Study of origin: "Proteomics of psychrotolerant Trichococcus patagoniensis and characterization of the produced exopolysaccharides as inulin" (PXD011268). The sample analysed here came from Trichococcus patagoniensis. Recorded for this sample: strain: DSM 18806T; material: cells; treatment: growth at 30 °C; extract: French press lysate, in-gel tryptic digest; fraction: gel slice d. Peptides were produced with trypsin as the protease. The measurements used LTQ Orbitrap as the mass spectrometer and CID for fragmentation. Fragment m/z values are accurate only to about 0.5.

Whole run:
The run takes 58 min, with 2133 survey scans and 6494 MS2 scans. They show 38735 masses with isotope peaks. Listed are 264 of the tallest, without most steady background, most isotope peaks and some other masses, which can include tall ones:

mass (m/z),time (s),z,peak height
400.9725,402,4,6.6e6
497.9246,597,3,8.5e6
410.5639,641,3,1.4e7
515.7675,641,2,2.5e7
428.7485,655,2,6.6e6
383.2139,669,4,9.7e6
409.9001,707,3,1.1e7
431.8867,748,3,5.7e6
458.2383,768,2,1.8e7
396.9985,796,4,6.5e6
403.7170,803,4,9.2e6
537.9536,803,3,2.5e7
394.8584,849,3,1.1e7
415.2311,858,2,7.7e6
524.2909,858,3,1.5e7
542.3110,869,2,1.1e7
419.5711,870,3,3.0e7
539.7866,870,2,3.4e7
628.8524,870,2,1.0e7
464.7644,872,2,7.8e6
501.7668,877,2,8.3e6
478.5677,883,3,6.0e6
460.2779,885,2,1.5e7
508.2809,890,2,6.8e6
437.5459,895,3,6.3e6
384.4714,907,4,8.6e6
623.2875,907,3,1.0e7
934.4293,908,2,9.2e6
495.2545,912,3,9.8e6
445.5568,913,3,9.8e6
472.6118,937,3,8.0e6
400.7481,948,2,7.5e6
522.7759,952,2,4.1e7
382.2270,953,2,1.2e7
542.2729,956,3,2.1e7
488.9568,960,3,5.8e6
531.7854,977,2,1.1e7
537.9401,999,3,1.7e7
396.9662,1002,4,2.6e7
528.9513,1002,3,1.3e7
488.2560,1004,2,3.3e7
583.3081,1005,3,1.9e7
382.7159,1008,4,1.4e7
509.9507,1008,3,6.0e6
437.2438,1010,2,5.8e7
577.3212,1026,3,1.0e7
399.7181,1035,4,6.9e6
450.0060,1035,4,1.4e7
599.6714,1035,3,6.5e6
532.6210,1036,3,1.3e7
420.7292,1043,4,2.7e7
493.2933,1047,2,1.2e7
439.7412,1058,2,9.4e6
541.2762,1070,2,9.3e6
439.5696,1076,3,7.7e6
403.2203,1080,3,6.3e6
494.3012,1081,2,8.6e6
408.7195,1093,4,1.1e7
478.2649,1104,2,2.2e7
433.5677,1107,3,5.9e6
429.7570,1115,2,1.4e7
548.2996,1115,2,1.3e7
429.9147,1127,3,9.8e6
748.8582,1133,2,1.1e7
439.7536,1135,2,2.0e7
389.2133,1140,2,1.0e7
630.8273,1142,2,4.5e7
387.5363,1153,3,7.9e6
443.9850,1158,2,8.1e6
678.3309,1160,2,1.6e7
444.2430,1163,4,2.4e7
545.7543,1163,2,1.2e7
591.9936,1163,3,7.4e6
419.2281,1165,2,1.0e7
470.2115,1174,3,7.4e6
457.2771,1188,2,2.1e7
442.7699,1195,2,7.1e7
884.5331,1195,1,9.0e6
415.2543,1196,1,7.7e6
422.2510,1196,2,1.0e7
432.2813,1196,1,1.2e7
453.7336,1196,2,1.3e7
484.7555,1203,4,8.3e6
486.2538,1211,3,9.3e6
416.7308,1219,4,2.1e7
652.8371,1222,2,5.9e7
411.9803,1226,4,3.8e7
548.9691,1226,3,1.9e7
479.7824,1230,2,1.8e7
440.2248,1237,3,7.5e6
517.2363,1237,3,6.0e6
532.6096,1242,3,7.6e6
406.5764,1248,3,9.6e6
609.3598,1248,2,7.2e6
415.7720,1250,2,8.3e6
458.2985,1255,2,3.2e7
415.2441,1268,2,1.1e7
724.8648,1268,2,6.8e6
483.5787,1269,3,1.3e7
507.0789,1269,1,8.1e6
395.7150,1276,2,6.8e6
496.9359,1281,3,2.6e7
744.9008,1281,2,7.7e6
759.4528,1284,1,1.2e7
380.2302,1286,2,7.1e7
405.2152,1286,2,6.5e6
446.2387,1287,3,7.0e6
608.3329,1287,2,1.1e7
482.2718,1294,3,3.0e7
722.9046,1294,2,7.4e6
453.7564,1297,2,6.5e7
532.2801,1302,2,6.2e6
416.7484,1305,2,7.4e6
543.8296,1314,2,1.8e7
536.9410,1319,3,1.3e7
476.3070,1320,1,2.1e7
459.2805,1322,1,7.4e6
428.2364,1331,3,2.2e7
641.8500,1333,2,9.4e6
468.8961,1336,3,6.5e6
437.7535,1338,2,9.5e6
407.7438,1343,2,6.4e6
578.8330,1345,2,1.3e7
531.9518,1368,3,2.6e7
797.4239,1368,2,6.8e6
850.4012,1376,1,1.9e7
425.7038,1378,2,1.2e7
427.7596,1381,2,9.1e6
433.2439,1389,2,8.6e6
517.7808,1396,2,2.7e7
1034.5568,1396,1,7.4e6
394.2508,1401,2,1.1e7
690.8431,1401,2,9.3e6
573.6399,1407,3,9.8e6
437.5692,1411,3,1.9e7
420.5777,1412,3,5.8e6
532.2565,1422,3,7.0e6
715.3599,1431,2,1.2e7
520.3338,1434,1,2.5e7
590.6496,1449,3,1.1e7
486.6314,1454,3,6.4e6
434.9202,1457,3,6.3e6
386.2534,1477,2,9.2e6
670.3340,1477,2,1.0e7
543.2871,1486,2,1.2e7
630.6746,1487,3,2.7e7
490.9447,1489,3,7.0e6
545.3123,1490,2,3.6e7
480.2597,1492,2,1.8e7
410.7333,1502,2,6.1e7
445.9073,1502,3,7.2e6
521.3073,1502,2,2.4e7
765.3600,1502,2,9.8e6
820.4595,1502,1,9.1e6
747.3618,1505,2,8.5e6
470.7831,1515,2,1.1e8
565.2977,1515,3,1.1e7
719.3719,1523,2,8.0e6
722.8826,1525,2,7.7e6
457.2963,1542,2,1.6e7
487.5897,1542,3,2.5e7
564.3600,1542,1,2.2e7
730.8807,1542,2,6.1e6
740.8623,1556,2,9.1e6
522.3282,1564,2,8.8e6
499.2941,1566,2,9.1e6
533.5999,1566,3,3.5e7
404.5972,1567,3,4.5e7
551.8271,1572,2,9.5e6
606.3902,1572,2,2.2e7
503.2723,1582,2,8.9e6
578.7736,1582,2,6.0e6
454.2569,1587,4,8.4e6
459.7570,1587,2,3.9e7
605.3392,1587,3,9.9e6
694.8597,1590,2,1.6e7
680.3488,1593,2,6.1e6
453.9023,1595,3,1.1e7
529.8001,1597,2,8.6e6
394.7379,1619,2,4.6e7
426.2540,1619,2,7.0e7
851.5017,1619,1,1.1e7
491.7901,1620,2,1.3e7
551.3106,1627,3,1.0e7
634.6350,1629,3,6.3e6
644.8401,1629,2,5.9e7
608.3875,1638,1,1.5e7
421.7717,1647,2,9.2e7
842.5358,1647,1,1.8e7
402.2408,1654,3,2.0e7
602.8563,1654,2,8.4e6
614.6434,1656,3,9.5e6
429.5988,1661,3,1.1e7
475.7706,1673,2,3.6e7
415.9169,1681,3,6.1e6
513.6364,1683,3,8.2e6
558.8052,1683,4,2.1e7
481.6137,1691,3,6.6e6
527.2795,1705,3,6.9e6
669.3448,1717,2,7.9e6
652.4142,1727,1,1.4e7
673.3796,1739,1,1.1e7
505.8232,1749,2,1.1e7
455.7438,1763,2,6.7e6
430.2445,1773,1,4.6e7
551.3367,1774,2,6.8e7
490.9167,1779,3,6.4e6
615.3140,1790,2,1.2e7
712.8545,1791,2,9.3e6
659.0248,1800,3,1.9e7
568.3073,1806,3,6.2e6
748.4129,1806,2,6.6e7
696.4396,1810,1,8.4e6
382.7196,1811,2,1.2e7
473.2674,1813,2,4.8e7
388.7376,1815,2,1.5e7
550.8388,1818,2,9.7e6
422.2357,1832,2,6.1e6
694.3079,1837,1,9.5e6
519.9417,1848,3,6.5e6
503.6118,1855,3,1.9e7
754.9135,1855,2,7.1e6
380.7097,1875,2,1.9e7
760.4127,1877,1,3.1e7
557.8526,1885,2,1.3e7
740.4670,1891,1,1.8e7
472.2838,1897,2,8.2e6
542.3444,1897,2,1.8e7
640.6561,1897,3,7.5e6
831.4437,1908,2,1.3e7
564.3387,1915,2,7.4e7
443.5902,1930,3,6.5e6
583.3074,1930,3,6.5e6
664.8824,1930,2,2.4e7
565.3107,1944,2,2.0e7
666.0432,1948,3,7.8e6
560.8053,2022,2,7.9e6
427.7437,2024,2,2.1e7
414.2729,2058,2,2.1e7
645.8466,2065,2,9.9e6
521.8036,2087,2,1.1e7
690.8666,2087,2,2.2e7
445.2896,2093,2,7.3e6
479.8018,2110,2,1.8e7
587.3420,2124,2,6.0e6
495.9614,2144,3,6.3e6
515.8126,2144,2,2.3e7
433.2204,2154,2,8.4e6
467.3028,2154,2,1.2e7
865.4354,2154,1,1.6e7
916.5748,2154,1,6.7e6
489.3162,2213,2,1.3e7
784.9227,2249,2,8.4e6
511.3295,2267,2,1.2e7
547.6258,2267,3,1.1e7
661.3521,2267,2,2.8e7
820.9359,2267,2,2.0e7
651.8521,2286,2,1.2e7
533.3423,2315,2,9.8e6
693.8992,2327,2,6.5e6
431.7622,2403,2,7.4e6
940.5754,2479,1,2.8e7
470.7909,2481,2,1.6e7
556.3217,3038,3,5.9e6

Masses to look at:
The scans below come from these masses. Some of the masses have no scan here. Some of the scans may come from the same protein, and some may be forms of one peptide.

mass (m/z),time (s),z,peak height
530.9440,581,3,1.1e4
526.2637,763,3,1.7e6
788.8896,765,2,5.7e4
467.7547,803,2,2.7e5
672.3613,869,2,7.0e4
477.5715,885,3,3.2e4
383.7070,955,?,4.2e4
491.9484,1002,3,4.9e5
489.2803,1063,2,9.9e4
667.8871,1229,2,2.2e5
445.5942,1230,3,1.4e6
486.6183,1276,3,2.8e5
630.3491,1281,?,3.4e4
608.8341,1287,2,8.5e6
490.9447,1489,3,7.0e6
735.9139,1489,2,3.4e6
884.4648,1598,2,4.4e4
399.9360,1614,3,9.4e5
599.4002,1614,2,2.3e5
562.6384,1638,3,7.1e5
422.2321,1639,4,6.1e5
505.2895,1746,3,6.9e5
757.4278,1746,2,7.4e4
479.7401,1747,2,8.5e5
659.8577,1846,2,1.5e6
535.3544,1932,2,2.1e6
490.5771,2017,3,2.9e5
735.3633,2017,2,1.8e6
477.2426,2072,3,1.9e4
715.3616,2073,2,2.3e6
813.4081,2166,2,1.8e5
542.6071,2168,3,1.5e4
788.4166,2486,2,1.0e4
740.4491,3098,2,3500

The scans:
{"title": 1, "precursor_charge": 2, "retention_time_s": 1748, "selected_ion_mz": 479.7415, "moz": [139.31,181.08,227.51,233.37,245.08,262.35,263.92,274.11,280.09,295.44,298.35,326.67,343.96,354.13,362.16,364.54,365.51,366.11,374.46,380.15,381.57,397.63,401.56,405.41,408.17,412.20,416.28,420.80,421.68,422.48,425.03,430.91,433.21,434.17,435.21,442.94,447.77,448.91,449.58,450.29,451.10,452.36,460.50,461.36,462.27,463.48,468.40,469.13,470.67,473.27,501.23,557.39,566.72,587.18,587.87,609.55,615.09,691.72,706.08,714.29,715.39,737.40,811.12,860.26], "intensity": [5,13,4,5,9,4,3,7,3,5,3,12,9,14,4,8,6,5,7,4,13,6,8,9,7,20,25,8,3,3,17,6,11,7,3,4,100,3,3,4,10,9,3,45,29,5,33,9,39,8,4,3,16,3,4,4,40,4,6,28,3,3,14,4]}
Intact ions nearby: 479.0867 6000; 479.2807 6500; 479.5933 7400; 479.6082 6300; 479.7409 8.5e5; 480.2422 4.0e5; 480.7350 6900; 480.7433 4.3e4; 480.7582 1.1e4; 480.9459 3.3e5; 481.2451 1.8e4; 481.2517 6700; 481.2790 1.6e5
Rank 1: M[Oxidation]PVFSFSK
Confidence: near certain
Also possible: n/a
Peak assignments: 245.08 is b2, 343.96 is b3, 450.29 is y4-H2O, 451.10 is y4-NH3, 468.40 is y4, 470.67 is p-H2O 2+, 473.27 is b4-H2O, 615.09 is y5, 714.29 is y6, 715.39 is y6 isotope, 811.12 is y7

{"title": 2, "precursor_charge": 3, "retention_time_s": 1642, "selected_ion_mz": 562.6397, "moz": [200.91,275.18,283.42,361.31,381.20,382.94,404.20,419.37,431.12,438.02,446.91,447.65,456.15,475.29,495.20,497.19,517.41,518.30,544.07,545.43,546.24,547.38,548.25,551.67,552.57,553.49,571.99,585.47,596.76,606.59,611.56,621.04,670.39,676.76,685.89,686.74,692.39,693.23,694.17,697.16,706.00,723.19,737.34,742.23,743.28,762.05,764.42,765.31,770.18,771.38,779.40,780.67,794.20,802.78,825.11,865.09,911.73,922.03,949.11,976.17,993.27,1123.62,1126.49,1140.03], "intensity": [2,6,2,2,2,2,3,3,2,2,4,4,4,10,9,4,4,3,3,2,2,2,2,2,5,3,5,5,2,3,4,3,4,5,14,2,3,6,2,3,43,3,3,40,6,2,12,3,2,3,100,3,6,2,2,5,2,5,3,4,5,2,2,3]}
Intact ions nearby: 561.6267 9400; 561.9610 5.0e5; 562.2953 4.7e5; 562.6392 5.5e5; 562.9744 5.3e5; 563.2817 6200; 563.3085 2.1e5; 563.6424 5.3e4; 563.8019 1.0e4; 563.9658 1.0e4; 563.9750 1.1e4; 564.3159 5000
Rank 1: KFAGIGYGQAFVGDKK
Confidence: near certain
Also possible: n/a
Peak assignments: 275.18 is y2, 404.20 is b4, 475.29 is y9 2+, 497.19 is b10 2+, 517.41 is b5, 546.24 is y5, 585.47 is y11 2+, 670.39 is y13 2+, 693.23 is y6, 694.17 is y6 isotope, 706.00 is y14 2+, 737.34 is b7, 764.42 is y7, 765.31 is y7 isotope, 779.40 is y15 2+, 794.20 is b8

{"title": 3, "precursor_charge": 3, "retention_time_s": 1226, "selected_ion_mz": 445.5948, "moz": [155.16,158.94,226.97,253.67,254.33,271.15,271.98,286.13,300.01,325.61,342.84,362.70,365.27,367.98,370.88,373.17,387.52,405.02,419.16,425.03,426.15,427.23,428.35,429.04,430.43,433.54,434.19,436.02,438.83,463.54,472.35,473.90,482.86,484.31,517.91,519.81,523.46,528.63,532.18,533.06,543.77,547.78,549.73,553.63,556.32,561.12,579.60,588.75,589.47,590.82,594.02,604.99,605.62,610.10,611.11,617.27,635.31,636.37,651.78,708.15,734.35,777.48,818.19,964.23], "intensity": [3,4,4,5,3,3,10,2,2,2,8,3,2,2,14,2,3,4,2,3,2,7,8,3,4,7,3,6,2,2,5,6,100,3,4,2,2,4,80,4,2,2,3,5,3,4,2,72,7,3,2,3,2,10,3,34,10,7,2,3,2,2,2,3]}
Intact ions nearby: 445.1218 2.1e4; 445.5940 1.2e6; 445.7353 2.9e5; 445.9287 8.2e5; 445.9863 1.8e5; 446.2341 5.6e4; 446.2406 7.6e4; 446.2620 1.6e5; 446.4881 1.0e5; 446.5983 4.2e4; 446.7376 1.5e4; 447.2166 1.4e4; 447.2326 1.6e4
Rank 1: TGLVPSKSGVYVK
Confidence: near certain
Also possible: n/a
Peak assignments: 158.94 is b2, 271.98 is b3, 370.88 is b4, 434.19 is y8 2+, 482.86 is y9 2+, 532.18 is y10 2+, 588.75 is y11 2+, 617.27 is y12 2+, 635.31 is y6-NH3

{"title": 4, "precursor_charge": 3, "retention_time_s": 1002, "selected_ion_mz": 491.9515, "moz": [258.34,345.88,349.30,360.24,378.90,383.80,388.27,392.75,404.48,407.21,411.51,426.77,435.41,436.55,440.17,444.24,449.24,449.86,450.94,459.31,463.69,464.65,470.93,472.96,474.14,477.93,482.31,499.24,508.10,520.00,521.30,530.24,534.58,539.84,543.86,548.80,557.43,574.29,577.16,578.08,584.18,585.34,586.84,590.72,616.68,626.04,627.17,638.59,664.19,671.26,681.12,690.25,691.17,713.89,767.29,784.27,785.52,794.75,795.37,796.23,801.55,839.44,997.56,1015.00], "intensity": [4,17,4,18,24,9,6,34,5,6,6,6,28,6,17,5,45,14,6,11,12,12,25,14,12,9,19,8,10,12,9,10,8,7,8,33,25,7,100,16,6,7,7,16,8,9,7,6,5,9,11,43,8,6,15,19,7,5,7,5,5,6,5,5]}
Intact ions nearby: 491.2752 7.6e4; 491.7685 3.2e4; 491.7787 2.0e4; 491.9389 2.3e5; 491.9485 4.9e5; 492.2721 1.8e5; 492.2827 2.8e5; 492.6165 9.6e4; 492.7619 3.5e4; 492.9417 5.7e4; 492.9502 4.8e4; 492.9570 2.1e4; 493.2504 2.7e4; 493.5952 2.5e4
Rank 1: LKKVDTVLGPEM[Oxidation]K
Confidence: near certain
Also possible: n/a
Peak assignments: 345.88 is y6 2+, 383.80 is b7-H2O 2+, 392.75 is b7 2+, 440.17 is b8-H2O 2+, 449.24 is b8 2+, 477.93 is b9 2+, 520.00 is y4, 577.16 is y5, 578.08 is y5 isotope, 584.18 is b5, 590.72 is b11 2+, 616.68 is y11 2+, 664.19 is b12 2+, 681.12 is y12 2+, 690.25 is y6, 691.17 is y6 isotope, 784.27 is b7

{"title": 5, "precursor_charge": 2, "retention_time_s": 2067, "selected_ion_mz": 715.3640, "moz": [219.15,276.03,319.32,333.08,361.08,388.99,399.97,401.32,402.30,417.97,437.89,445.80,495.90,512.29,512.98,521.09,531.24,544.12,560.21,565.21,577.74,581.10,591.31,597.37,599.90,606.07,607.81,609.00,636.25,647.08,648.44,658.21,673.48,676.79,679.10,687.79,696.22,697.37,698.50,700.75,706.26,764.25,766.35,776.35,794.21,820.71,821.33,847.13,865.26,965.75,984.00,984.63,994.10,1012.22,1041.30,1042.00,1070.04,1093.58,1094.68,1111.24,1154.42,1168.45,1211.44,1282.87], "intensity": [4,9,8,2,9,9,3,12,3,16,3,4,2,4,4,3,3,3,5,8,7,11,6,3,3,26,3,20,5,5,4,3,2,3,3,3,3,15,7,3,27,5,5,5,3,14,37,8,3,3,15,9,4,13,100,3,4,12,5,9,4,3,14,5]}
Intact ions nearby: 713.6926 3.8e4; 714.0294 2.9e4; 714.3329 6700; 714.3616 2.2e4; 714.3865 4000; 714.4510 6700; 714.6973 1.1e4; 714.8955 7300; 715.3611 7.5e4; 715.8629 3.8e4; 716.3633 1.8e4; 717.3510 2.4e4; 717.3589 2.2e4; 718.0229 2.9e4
Rank 1: FAGIGYGQAFVGDK
Confidence: near certain
Also possible: n/a
Peak assignments: 276.03 is b3, 361.08 is a4, 388.99 is b4, 399.97 is y4-H2O, 417.97 is y4, 521.09 is y10 2+, 565.21 is y5, 577.74 is y11 2+, 581.10 is a6, 606.07 is y12 2+, 609.00 is b6, 636.25 is y6, 706.26 is p-H2O 2+, 764.25 is y7, 794.21 is b8, 821.33 is y8, 847.13 is b9-H2O, 865.26 is b9, 984.00 is y9, 1012.22 is b10, 1041.30 is y10, 1111.24 is b11, 1154.42 is y11, 1168.45 is b12, 1211.44 is y12

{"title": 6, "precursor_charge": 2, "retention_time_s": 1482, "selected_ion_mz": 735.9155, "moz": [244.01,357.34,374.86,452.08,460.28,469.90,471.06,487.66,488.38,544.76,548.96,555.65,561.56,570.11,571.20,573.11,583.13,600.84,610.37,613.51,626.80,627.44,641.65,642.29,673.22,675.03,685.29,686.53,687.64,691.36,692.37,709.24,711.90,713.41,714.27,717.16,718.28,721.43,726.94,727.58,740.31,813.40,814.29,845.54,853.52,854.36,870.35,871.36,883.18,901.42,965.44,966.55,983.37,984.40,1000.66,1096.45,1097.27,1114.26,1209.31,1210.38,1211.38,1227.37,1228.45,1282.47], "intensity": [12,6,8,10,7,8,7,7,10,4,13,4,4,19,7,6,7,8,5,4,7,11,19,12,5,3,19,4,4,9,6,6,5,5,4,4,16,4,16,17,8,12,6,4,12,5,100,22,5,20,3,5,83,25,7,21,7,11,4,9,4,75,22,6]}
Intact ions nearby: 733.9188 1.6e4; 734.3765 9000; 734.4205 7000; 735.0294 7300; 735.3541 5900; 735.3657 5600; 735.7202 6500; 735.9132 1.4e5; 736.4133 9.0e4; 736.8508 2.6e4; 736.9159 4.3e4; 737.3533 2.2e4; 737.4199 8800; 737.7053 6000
Rank 1: STGEIIGKDVNLPK
Confidence: near certain
Also possible: n/a
Peak assignments: 244.01 is y2, 374.86 is b4, 469.90 is b5-H2O, 570.11 is y5, 571.20 is y5 isotope, 573.11 is a6, 583.13 is b6-H2O, 641.65 is y12 2+, 685.29 is y6, 726.94 is p-H2O 2+, 727.58 is p-NH3 2+, 813.40 is y7, 814.29 is y7 isotope, 870.35 is y8, 871.36 is y8 isotope, 883.18 is b9-H2O, 901.42 is b9, 965.44 is y9-H2O, 966.55 is y9-NH3, 983.37 is y9, 984.40 is y9 isotope, 1096.45 is y10 or b11-H2O, 1114.26 is b11, 1210.38 is b12-NH3, 1211.38 is b12-NH3 isotope, 1227.37 is b12, 1228.45 is b12 isotope, 1282.47 is y12

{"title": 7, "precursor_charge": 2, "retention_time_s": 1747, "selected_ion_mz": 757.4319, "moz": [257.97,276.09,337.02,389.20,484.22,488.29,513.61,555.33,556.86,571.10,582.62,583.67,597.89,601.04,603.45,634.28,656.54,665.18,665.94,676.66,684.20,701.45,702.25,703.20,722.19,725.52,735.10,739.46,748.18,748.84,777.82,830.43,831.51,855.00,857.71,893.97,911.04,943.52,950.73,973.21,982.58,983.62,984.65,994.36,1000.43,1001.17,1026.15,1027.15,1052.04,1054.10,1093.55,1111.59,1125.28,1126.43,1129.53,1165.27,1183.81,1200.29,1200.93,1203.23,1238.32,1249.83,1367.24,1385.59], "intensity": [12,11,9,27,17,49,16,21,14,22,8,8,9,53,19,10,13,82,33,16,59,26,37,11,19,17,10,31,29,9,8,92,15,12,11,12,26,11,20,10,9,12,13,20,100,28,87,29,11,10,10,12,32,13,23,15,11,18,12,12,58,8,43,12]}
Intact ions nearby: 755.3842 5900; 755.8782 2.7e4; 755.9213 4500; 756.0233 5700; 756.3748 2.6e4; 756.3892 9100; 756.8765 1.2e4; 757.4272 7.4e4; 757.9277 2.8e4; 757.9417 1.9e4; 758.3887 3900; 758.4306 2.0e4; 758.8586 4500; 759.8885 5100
Rank 1: ALEAEGIKVDVIEK
Confidence: near certain
Also possible: n/a
Peak assignments: 257.97 is y2-H2O, 276.09 is y2, 389.20 is y3, 488.29 is y4, 571.10 is b6, 601.04 is y11 2+, 665.18 is y12 2+, 684.20 is b7, 702.25 is y6, 703.20 is y6 isotope, 748.18 is p-H2O 2+, 830.43 is y7, 831.51 is y7 isotope, 943.52 is y8, 1000.43 is y9, 1026.15 is b10, 1027.15 is b10 isotope, 1125.28 is b11, 1126.43 is b11 isotope, 1129.53 is y10, 1200.29 is y11, 1238.32 is b12

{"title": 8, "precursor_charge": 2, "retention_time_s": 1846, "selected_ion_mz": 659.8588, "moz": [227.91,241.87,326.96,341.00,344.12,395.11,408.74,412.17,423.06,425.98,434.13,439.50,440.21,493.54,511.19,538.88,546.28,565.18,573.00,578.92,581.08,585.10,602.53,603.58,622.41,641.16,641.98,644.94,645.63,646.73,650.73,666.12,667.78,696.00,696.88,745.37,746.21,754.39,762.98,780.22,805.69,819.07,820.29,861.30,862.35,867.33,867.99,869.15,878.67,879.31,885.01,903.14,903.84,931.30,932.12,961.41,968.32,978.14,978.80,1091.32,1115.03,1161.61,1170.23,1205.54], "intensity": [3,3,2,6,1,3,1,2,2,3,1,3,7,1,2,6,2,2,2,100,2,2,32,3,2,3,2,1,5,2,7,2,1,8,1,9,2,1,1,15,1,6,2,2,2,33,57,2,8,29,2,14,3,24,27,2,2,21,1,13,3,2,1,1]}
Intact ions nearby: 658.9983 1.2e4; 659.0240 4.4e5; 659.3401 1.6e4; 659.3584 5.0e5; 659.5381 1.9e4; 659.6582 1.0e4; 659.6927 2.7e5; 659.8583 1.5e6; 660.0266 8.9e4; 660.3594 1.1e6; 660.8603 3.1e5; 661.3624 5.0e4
Rank 1: INLVVNTMTEGK
Confidence: near certain
Also possible: n/a
Peak assignments: 227.91 is b2, 341.00 is b3, 423.06 is b4-NH3, 650.73 is p-H2O 2+, 780.22 is y7, 861.30 is y8-H2O, 862.35 is y8-H2O isotope, 867.33 is b8-H2O, 879.31 is y8, 978.14 is y9, 1091.32 is y10

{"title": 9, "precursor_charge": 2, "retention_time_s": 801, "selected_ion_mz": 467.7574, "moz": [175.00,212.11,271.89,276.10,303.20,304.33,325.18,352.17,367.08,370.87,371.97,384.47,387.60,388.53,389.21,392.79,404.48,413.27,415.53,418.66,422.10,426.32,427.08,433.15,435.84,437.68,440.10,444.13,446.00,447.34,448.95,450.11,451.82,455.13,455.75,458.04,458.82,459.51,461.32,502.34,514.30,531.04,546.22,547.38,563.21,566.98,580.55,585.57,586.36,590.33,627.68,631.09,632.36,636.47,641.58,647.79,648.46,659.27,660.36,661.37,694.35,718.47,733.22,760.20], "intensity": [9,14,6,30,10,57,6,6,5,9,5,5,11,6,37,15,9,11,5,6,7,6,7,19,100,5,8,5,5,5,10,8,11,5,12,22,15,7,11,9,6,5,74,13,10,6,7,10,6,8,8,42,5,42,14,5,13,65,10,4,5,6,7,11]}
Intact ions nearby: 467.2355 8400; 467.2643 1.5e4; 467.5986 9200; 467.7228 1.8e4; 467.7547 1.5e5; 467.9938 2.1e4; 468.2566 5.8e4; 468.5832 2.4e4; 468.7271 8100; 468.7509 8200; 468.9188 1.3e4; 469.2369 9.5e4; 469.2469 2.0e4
Rank 1: M[Oxidation]KLLEER
Confidence: near certain
Also possible: n/a
Peak assignments: 175.00 is y1, 276.10 is b2, 389.21 is b3, 433.15 is y3, 502.34 is b4, 546.22 is y4, 547.38 is y4 isotope, 659.27 is y5, 660.36 is y5 isotope, 760.20 is b6

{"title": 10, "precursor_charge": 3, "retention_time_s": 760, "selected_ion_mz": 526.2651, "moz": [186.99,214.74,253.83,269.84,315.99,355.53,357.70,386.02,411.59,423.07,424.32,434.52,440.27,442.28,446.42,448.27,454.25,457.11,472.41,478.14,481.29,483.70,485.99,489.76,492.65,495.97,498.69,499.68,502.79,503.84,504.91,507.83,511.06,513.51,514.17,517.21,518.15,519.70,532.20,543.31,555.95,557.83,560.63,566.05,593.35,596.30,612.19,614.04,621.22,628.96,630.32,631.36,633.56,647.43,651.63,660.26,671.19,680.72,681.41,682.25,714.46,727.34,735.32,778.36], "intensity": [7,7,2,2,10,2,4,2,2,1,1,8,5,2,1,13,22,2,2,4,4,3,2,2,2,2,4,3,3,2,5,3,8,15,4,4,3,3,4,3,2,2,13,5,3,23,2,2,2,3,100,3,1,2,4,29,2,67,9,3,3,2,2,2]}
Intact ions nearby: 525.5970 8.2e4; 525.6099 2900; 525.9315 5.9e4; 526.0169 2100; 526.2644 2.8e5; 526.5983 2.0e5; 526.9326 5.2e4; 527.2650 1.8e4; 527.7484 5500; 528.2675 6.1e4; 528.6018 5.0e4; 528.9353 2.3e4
Rank 1: SGIQAVDKGQM[Oxidation]EAAR
Confidence: near certain
Also possible: n/a
Peak assignments: 457.11 is b5, 560.63 is y10 2+, 593.35 is y5, 596.30 is y11 2+, 630.32 is b12 2+, 660.26 is y12 2+, 671.19 is b7

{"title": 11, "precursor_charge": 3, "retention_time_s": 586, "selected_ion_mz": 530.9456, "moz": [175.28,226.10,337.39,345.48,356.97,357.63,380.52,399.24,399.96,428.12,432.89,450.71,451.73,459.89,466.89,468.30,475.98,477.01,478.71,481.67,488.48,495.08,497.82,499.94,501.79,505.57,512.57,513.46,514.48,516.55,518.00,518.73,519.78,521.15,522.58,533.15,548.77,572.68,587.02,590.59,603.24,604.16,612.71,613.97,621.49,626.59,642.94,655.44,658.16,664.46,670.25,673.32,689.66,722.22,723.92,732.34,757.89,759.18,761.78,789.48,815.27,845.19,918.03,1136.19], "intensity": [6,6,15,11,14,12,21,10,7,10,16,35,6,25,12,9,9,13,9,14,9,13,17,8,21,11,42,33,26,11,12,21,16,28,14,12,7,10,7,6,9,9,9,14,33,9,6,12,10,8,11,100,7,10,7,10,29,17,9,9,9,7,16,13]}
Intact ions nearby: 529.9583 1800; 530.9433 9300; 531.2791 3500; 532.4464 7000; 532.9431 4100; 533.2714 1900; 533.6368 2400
Rank 1: MAKPASSSSAPTQTVK
Confidence: very likely
Also possible: n/a
Peak assignments: 380.52 is b8 2+, 399.96 is a4, 428.12 is b4, 450.71 is b10-H2O 2+ or y9-H2O 2+, 459.89 is y9 2+ or b10 2+, 673.32 is y6 or b14 2+

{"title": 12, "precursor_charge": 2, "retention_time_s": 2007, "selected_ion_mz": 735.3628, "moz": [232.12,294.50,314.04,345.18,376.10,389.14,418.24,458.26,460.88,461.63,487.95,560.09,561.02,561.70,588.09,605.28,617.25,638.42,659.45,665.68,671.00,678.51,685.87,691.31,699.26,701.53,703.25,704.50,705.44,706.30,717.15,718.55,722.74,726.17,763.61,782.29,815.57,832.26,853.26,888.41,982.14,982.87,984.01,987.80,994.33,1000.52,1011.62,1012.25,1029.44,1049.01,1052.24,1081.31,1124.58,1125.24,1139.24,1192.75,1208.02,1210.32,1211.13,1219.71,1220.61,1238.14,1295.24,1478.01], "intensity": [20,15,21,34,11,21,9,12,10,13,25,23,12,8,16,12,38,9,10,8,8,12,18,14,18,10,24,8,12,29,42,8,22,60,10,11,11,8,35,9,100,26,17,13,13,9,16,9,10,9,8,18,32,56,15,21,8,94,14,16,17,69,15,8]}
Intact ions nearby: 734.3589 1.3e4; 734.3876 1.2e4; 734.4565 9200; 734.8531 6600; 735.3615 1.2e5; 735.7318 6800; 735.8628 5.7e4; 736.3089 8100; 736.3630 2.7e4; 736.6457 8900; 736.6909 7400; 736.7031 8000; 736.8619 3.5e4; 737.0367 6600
Rank 1: VC[Carbamidomethyl]EVEM[Oxidation]TFIIGR
Confidence: near certain
Also possible: n/a
Peak assignments: 232.12 is y2 or a2, 345.18 is y3, 389.14 is b3, 458.26 is y4, 487.95 is b4, 588.09 is y5-NH3, 605.28 is y5, 617.25 is b5, 685.87 is y11 2+, 706.30 is y6, 726.17 is p-H2O 2+, 853.26 is y7, 982.14 is y8, 994.33 is b8-H2O, 1012.25 is b8, 1081.31 is y9, 1125.24 is b9, 1210.32 is y10, 1211.13 is y10 isotope, 1238.14 is b10, 1295.24 is b11

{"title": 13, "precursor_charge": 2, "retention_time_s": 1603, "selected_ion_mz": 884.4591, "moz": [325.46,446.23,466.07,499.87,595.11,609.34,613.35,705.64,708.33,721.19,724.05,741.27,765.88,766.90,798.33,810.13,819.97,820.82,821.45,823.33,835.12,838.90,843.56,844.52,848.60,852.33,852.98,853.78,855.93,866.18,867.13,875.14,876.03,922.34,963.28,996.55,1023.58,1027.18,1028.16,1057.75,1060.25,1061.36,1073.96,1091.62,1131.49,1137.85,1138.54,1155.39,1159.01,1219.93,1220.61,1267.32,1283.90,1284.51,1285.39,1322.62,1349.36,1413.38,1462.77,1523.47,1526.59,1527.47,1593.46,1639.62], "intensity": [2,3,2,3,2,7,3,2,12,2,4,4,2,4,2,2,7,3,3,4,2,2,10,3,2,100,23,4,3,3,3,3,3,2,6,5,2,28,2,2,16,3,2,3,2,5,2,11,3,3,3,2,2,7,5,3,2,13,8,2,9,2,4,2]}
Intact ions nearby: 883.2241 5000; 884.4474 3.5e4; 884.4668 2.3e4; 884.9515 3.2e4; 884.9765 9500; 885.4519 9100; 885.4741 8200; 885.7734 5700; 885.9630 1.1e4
Rank 1: KILEEQGM[Oxidation]DVYSLAR
Confidence: near certain
Also possible: n/a
Peak assignments: 446.23 is y4, 466.07 is b4-H2O, 595.11 is b5-H2O, 609.34 is y5, 613.35 is b5, 708.33 is y6, 741.27 is b6, 798.33 is b7, 823.33 is y7, 1027.18 is y9, 1028.16 is y9 isotope, 1060.25 is b9, 1061.36 is b9 isotope, 1155.39 is y10, 1284.51 is y11, 1285.39 is y11 isotope, 1322.62 is b11, 1413.38 is y12, 1526.59 is y13, 1527.47 is y13 isotope, 1593.46 is b14, 1639.62 is y14

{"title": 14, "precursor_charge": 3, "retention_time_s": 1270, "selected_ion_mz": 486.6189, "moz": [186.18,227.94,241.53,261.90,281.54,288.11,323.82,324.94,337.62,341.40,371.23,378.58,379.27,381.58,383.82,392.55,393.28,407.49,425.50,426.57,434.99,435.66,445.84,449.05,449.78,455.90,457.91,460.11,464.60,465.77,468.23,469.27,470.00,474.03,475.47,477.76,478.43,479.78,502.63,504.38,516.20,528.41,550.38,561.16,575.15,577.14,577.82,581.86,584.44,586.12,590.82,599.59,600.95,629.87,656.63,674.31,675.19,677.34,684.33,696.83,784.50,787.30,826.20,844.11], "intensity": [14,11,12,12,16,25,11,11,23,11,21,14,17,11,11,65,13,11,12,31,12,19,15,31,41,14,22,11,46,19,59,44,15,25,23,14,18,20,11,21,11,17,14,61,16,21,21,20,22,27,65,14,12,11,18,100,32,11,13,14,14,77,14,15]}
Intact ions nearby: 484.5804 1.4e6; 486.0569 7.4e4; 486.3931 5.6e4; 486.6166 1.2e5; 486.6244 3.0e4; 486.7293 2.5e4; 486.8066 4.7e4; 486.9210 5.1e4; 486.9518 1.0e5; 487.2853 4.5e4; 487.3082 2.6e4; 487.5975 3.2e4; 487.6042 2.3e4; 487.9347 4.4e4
Against scan 4, this peptide measures about 16.00 Da lighter. The peaks in common include that scan's b5, b7, b7 2+, b9 2+ and b11 2+. Shifted by that mass, divided by the ion's charge: scan 4's b12 2+ to 656.63, y4 to 504.38, y5 to 561.16, y6 to 674.31, y6 2+ to 337.62.
Rank 1: LKKVDTVLGPEMK
Confidence: near certain
Also possible: n/a
Peak assignments: 337.62 is y6 2+, 392.55 is b7 2+, 449.78 is b8 2+, 477.76 is b9 2+, 504.38 is y4, 561.16 is y5, 584.44 is b5, 590.82 is b11 2+, 656.63 is b12 2+, 674.31 is y6, 675.19 is y6 isotope, 784.50 is b7

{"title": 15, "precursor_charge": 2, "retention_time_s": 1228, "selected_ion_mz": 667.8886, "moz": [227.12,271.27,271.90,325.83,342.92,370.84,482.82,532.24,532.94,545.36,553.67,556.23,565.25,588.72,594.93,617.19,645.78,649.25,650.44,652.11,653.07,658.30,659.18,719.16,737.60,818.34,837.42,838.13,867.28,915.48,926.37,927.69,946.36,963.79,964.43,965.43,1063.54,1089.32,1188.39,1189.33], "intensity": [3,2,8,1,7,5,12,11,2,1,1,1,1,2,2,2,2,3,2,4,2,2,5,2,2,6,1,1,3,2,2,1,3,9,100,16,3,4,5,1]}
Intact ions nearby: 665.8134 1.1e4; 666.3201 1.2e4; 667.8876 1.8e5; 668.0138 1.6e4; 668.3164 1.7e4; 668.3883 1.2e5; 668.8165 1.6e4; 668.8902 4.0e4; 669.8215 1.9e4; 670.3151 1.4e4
Same neutral mass as scan 3, at another charge and at about the same time. Shared peaks include scan 3's b3, y9 2+ and y10 2+.
Rank 1: TGLVPSKSGVYVK
Confidence: near certain
Also possible: n/a
Peak assignments: 271.90 is b3, 342.92 is a4, 482.82 is y9 2+, 532.24 is y10 2+, 652.11 is y6, 653.07 is y6 isotope, 867.28 is y8, 946.36 is y9-H2O, 964.43 is y9, 965.43 is y9 isotope, 1063.54 is y10, 1089.32 is b11, 1188.39 is b12, 1189.33 is b12 isotope

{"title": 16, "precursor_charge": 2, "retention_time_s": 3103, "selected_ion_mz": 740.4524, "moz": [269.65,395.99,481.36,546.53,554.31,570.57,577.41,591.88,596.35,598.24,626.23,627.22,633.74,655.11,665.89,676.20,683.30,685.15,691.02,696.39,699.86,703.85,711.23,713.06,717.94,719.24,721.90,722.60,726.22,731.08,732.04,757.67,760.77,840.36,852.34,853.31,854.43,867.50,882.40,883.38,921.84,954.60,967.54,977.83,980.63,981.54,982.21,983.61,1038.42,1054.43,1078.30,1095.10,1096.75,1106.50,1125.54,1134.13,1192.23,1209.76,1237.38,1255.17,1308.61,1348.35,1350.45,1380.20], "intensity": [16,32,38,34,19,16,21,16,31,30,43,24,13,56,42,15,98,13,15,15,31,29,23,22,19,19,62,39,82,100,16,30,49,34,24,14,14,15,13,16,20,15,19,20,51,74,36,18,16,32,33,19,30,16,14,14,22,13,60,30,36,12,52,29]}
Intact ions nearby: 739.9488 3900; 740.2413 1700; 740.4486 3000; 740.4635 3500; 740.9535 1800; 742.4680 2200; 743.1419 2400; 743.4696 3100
Rank 1: LRLEPIQPFPLR at M+1
Confidence: toss-up
Also possible: n/a
Peak assignments: 596.35 is b10 2+ or y10-H2O 2+, 683.30 is y11 2+, 722.60 is b6, 731.08 is p-H2O 2+, 757.67 is y6, 967.54 is y8, 1096.75 is y9, 1209.76 is y10

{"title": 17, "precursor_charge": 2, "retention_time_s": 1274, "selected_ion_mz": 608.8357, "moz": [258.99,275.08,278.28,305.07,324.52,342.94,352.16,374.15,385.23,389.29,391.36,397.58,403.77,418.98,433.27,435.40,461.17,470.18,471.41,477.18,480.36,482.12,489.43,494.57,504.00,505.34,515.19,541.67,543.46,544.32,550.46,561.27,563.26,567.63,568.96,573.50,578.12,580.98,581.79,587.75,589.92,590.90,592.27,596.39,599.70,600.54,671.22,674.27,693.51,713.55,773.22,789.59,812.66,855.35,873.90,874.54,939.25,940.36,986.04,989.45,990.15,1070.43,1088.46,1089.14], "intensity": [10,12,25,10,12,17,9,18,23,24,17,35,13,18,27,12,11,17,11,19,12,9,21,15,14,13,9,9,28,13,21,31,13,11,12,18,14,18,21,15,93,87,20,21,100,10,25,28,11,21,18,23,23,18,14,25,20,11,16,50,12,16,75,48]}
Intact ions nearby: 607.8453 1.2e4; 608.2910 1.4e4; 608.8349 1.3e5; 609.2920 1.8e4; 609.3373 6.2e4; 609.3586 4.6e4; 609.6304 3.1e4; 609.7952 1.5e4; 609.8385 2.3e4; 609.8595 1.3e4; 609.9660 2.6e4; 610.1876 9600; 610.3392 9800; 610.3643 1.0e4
Against scan 14, this peptide measures about 241.18 Da lighter. Shared peaks include that scan's y5 and y6. Moved by the same mass: that scan's b7 to 543.46 (b5 here).
Rank 1: KVDTVLGPEMK
Confidence: near certain
Also possible: n/a
Peak assignments: 278.28 is y2, 543.46 is b5, 544.32 is b5 isotope, 561.27 is y5, 599.70 is p-H2O 2+, 674.27 is y6, 713.55 is b7, 773.22 is y7, 874.54 is y8, 989.45 is y9, 1070.43 is b10, 1088.46 is y10

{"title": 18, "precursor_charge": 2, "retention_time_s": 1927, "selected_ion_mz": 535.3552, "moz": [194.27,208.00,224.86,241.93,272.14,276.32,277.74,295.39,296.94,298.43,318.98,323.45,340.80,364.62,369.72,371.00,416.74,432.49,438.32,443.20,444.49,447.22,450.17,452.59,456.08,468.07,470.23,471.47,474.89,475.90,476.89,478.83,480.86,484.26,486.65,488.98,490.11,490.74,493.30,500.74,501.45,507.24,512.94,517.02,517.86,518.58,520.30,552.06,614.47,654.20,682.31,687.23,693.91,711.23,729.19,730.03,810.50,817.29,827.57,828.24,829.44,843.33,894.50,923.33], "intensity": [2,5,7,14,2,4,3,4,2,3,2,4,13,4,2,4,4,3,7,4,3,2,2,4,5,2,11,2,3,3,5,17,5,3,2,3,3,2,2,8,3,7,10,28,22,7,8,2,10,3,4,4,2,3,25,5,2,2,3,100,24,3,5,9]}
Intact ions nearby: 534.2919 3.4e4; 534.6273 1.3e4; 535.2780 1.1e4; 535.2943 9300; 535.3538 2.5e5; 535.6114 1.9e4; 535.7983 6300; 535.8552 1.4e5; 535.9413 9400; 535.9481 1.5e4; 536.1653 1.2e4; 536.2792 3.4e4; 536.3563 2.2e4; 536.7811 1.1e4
Rank 1: LQVDIIKLK
Confidence: near certain
Also possible: n/a
Peak assignments: 224.86 is b2-NH3, 241.93 is b2, 340.80 is b3, 371.00 is y3-NH3, 456.08 is b4, 478.83 is y8 2+, 552.06 is b5-NH3, 614.47 is y5, 682.31 is b6, 711.23 is y6-H2O, 729.19 is y6, 730.03 is y6 isotope, 828.24 is y7, 923.33 is b8

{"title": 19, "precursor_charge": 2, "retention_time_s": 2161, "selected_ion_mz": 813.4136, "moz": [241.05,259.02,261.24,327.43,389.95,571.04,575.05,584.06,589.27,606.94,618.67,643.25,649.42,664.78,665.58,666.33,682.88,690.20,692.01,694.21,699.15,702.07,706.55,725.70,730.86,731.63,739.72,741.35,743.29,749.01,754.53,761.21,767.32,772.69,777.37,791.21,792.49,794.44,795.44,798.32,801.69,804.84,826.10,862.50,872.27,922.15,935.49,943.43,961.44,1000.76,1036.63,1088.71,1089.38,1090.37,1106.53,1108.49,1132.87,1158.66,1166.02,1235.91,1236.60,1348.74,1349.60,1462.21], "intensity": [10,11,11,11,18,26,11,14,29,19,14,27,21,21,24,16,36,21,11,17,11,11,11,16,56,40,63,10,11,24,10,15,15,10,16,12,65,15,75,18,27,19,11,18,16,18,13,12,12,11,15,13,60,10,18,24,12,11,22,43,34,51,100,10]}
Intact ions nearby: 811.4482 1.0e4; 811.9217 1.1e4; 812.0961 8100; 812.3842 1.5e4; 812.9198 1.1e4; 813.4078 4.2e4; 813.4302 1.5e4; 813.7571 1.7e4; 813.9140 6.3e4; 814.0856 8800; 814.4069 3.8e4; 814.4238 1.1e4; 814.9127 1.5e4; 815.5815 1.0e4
Rank 1: IKAFEN[Deamidated]GTVQFIEE
Confidence: very likely
Also possible: n/a
Peak assignments: 259.02 is y2-H2O, 389.95 is y3, 589.27 is b5, 739.72 is b13 2+, 743.29 is b7-H2O, 761.21 is b7, 862.50 is b8, 922.15 is y8, 943.43 is b9-H2O, 961.44 is b9, 1089.38 is b10, 1090.37 is b10 isotope, 1236.60 is b11, 1349.60 is b12

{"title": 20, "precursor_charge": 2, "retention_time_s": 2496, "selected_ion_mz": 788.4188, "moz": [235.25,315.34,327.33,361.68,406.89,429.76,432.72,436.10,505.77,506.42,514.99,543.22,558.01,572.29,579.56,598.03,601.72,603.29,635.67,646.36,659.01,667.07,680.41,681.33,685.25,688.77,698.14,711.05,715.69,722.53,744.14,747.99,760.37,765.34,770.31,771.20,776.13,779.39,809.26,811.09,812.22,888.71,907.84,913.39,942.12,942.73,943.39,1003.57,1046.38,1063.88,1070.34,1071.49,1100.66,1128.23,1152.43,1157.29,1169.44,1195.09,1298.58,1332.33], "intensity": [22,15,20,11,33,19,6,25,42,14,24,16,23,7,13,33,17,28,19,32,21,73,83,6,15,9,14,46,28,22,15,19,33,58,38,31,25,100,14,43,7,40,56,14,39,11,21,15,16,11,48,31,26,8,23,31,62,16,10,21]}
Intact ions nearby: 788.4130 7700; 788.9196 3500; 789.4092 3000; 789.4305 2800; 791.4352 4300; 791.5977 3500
Rank 1: SGVYVKMPVFSFSK
Confidence: near certain
Also possible: n/a
Peak assignments: 406.89 is b4, 505.77 is b5, 598.03 is b11 2+ or y5-NH3, 667.07 is y11 2+, 747.99 is b7-NH3, 765.34 is b7, 779.39 is p-H2O 2+, 811.09 is y7, 812.22 is y7 isotope, 942.12 is y8, 943.39 is b9-H2O, 1070.34 is y9, 1071.49 is y9 isotope, 1152.43 is y10-NH3, 1169.44 is y10, 1332.33 is y11

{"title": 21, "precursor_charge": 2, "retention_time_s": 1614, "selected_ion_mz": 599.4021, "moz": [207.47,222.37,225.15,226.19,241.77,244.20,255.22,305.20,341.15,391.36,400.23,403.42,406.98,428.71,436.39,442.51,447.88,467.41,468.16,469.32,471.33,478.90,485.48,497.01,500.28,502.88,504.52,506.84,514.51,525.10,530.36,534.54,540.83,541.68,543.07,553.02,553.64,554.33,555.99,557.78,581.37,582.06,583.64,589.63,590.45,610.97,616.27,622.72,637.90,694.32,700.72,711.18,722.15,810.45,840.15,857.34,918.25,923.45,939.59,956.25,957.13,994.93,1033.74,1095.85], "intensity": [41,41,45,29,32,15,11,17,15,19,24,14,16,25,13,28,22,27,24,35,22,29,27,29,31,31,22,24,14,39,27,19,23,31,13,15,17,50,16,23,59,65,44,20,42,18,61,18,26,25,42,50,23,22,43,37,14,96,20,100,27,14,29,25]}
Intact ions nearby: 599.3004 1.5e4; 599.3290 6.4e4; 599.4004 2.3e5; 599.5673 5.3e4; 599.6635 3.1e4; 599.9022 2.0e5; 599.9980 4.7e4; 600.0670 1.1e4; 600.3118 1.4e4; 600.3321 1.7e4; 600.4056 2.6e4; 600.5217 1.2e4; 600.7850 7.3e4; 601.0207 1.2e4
Relative to scan 18, the neutral mass is about 128.09 Da heavier. The peaks in common include scan 18's b2, b3 and b8. Shifted by that mass: that scan's b6 to 810.45 (b7 here), y6 to 857.34 (y7 here), y7 to 956.25 (y8 here).
Rank 1: LQVDIIKLKK
Confidence: very likely
Also possible: n/a
Peak assignments: 241.77 is b2, 341.15 is b3, 590.45 is p-H2O 2+, 810.45 is b7, 857.34 is y7, 923.45 is b8, 956.25 is y8, 957.13 is y8 isotope

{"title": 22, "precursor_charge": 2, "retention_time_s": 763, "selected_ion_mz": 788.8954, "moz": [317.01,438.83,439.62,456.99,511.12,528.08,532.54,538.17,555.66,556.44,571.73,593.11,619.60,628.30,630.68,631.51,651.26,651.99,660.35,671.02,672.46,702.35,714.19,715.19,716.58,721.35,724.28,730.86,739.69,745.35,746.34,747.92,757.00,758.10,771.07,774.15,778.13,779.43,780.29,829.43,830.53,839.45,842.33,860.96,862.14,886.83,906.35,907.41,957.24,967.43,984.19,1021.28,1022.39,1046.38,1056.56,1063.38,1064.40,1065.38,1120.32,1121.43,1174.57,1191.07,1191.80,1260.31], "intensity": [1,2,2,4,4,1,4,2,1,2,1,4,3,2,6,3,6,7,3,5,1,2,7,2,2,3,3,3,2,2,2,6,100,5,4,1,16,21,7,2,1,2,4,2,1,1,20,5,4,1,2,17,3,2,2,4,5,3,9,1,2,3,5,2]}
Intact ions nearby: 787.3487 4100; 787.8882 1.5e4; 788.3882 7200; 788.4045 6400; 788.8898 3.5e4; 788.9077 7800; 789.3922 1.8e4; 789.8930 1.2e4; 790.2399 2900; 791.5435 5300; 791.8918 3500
The same neutral mass as scan 10, in a different charge state and at about the same time. Recurring here: scan 10's b5, b7, y5 and y12 2+.
Rank 1: SGIQAVDKGQM[Oxidation]EAAR
Confidence: near certain
Also possible: n/a
Peak assignments: 456.99 is b5, 511.12 is y9 2+, 593.11 is y5, 660.35 is y12 2+, 671.02 is b7, 721.35 is y6, 778.13 is y7, 779.43 is p-H2O 2+, 906.35 is y8, 907.41 is y8 isotope, 984.19 is b10, 1021.28 is y9, 1022.39 is y9 isotope, 1120.32 is y10, 1121.43 is y10 isotope

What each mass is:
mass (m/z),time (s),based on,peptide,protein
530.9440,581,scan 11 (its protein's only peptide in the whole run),MAKPASSSSAPTQTVK,yidC (rests on one peptide)
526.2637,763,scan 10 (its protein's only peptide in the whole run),SGIQAVDKGQM[Oxidation]EAAR,Amino acid ABC transporter membrane protein (PAAT family) (A0A2T5IHL1) (rests on one peptide)
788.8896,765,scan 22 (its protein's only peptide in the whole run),SGIQAVDKGQM[Oxidation]EAAR,Amino acid ABC transporter membrane protein (PAAT family) (A0A2T5IHL1) (rests on one peptide)
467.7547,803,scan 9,M[Oxidation]KLLEER,xpt
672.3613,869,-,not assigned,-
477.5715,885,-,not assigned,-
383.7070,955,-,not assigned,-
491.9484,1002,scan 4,LKKVDTVLGPEM[Oxidation]K,carbamoyl-phosphate synthase (glutamine-hydrolyzing) (A0A2T5I7R2)
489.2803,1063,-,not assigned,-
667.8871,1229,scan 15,TGLVPSKSGVYVK,carbamoyl-phosphate synthase (glutamine-hydrolyzing) (A0A2T5I7R2)
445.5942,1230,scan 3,TGLVPSKSGVYVK,carbamoyl-phosphate synthase (glutamine-hydrolyzing) (A0A2T5I7R2)
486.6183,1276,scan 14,LKKVDTVLGPEMK,carbamoyl-phosphate synthase (glutamine-hydrolyzing) (A0A2T5I7R2)
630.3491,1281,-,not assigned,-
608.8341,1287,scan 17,KVDTVLGPEMK,carbamoyl-phosphate synthase (glutamine-hydrolyzing) (A0A2T5I7R2)
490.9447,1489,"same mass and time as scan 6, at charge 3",STGEIIGKDVNLPK,carbamoyl-phosphate synthase (glutamine-hydrolyzing) (A0A2T5I7R2)
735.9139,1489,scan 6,STGEIIGKDVNLPK,carbamoyl-phosphate synthase (glutamine-hydrolyzing) (A0A2T5I7R2)
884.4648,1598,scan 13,KILEEQGM[Oxidation]DVYSLAR,xpt
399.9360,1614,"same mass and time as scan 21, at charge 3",LQVDIIKLKK,fabZ
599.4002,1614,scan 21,LQVDIIKLKK,fabZ
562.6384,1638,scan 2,KFAGIGYGQAFVGDKK,fabZ
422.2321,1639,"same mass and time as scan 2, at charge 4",KFAGIGYGQAFVGDKK,fabZ
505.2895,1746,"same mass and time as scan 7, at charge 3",ALEAEGIKVDVIEK,carbamoyl-phosphate synthase (glutamine-hydrolyzing) (A0A2T5I7R2)
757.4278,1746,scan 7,ALEAEGIKVDVIEK,carbamoyl-phosphate synthase (glutamine-hydrolyzing) (A0A2T5I7R2)
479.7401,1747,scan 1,M[Oxidation]PVFSFSK,carbamoyl-phosphate synthase (glutamine-hydrolyzing) (A0A2T5I7R2)
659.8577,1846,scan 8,INLVVNTMTEGK,carbamoyl-phosphate synthase (glutamine-hydrolyzing) (A0A2T5I7R2)
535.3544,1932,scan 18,LQVDIIKLK,fabZ
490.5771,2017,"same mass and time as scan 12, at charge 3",VC[Carbamidomethyl]EVEM[Oxidation]TFIIGR,fabZ
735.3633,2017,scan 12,VC[Carbamidomethyl]EVEM[Oxidation]TFIIGR,fabZ
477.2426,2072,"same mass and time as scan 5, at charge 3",FAGIGYGQAFVGDK,fabZ
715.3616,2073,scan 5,FAGIGYGQAFVGDK,fabZ
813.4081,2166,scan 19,IKAFEN[Deamidated]GTVQFIEE,xpt
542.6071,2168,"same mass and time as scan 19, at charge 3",IKAFEN[Deamidated]GTVQFIEE,xpt
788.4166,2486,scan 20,SGVYVKMPVFSFSK,carbamoyl-phosphate synthase (glutamine-hydrolyzing) (A0A2T5I7R2)
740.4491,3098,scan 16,LRLEPIQPFPLR at M+1 (only a guess),-

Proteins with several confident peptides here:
- Scans 1, 3, 4, 6, 7, 8, 14, 15, 17 and 20: 8 peptides of carbamoyl-phosphate synthase (glutamine-hydrolyzing) (C8U37_1349, A0A2T5I7R2). These scans cover residues 90-137, 191-204 and 221-232 of its 278 residues.
- Scans 2, 5, 12, 18 and 21: 5 peptides of 3-hydroxyacyl-[acyl-carrier-protein] dehydratase FabZ (fabZ, A0A2T5IKF2). These scans cover residues 107-143 of its 143 residues.
- Scans 9, 13 and 19: 3 peptides of Xanthine phosphoribosyltransferase (xpt, A0A2T5IRA1). These scans cover residues 1-7 and 163-191 of its 191 residues.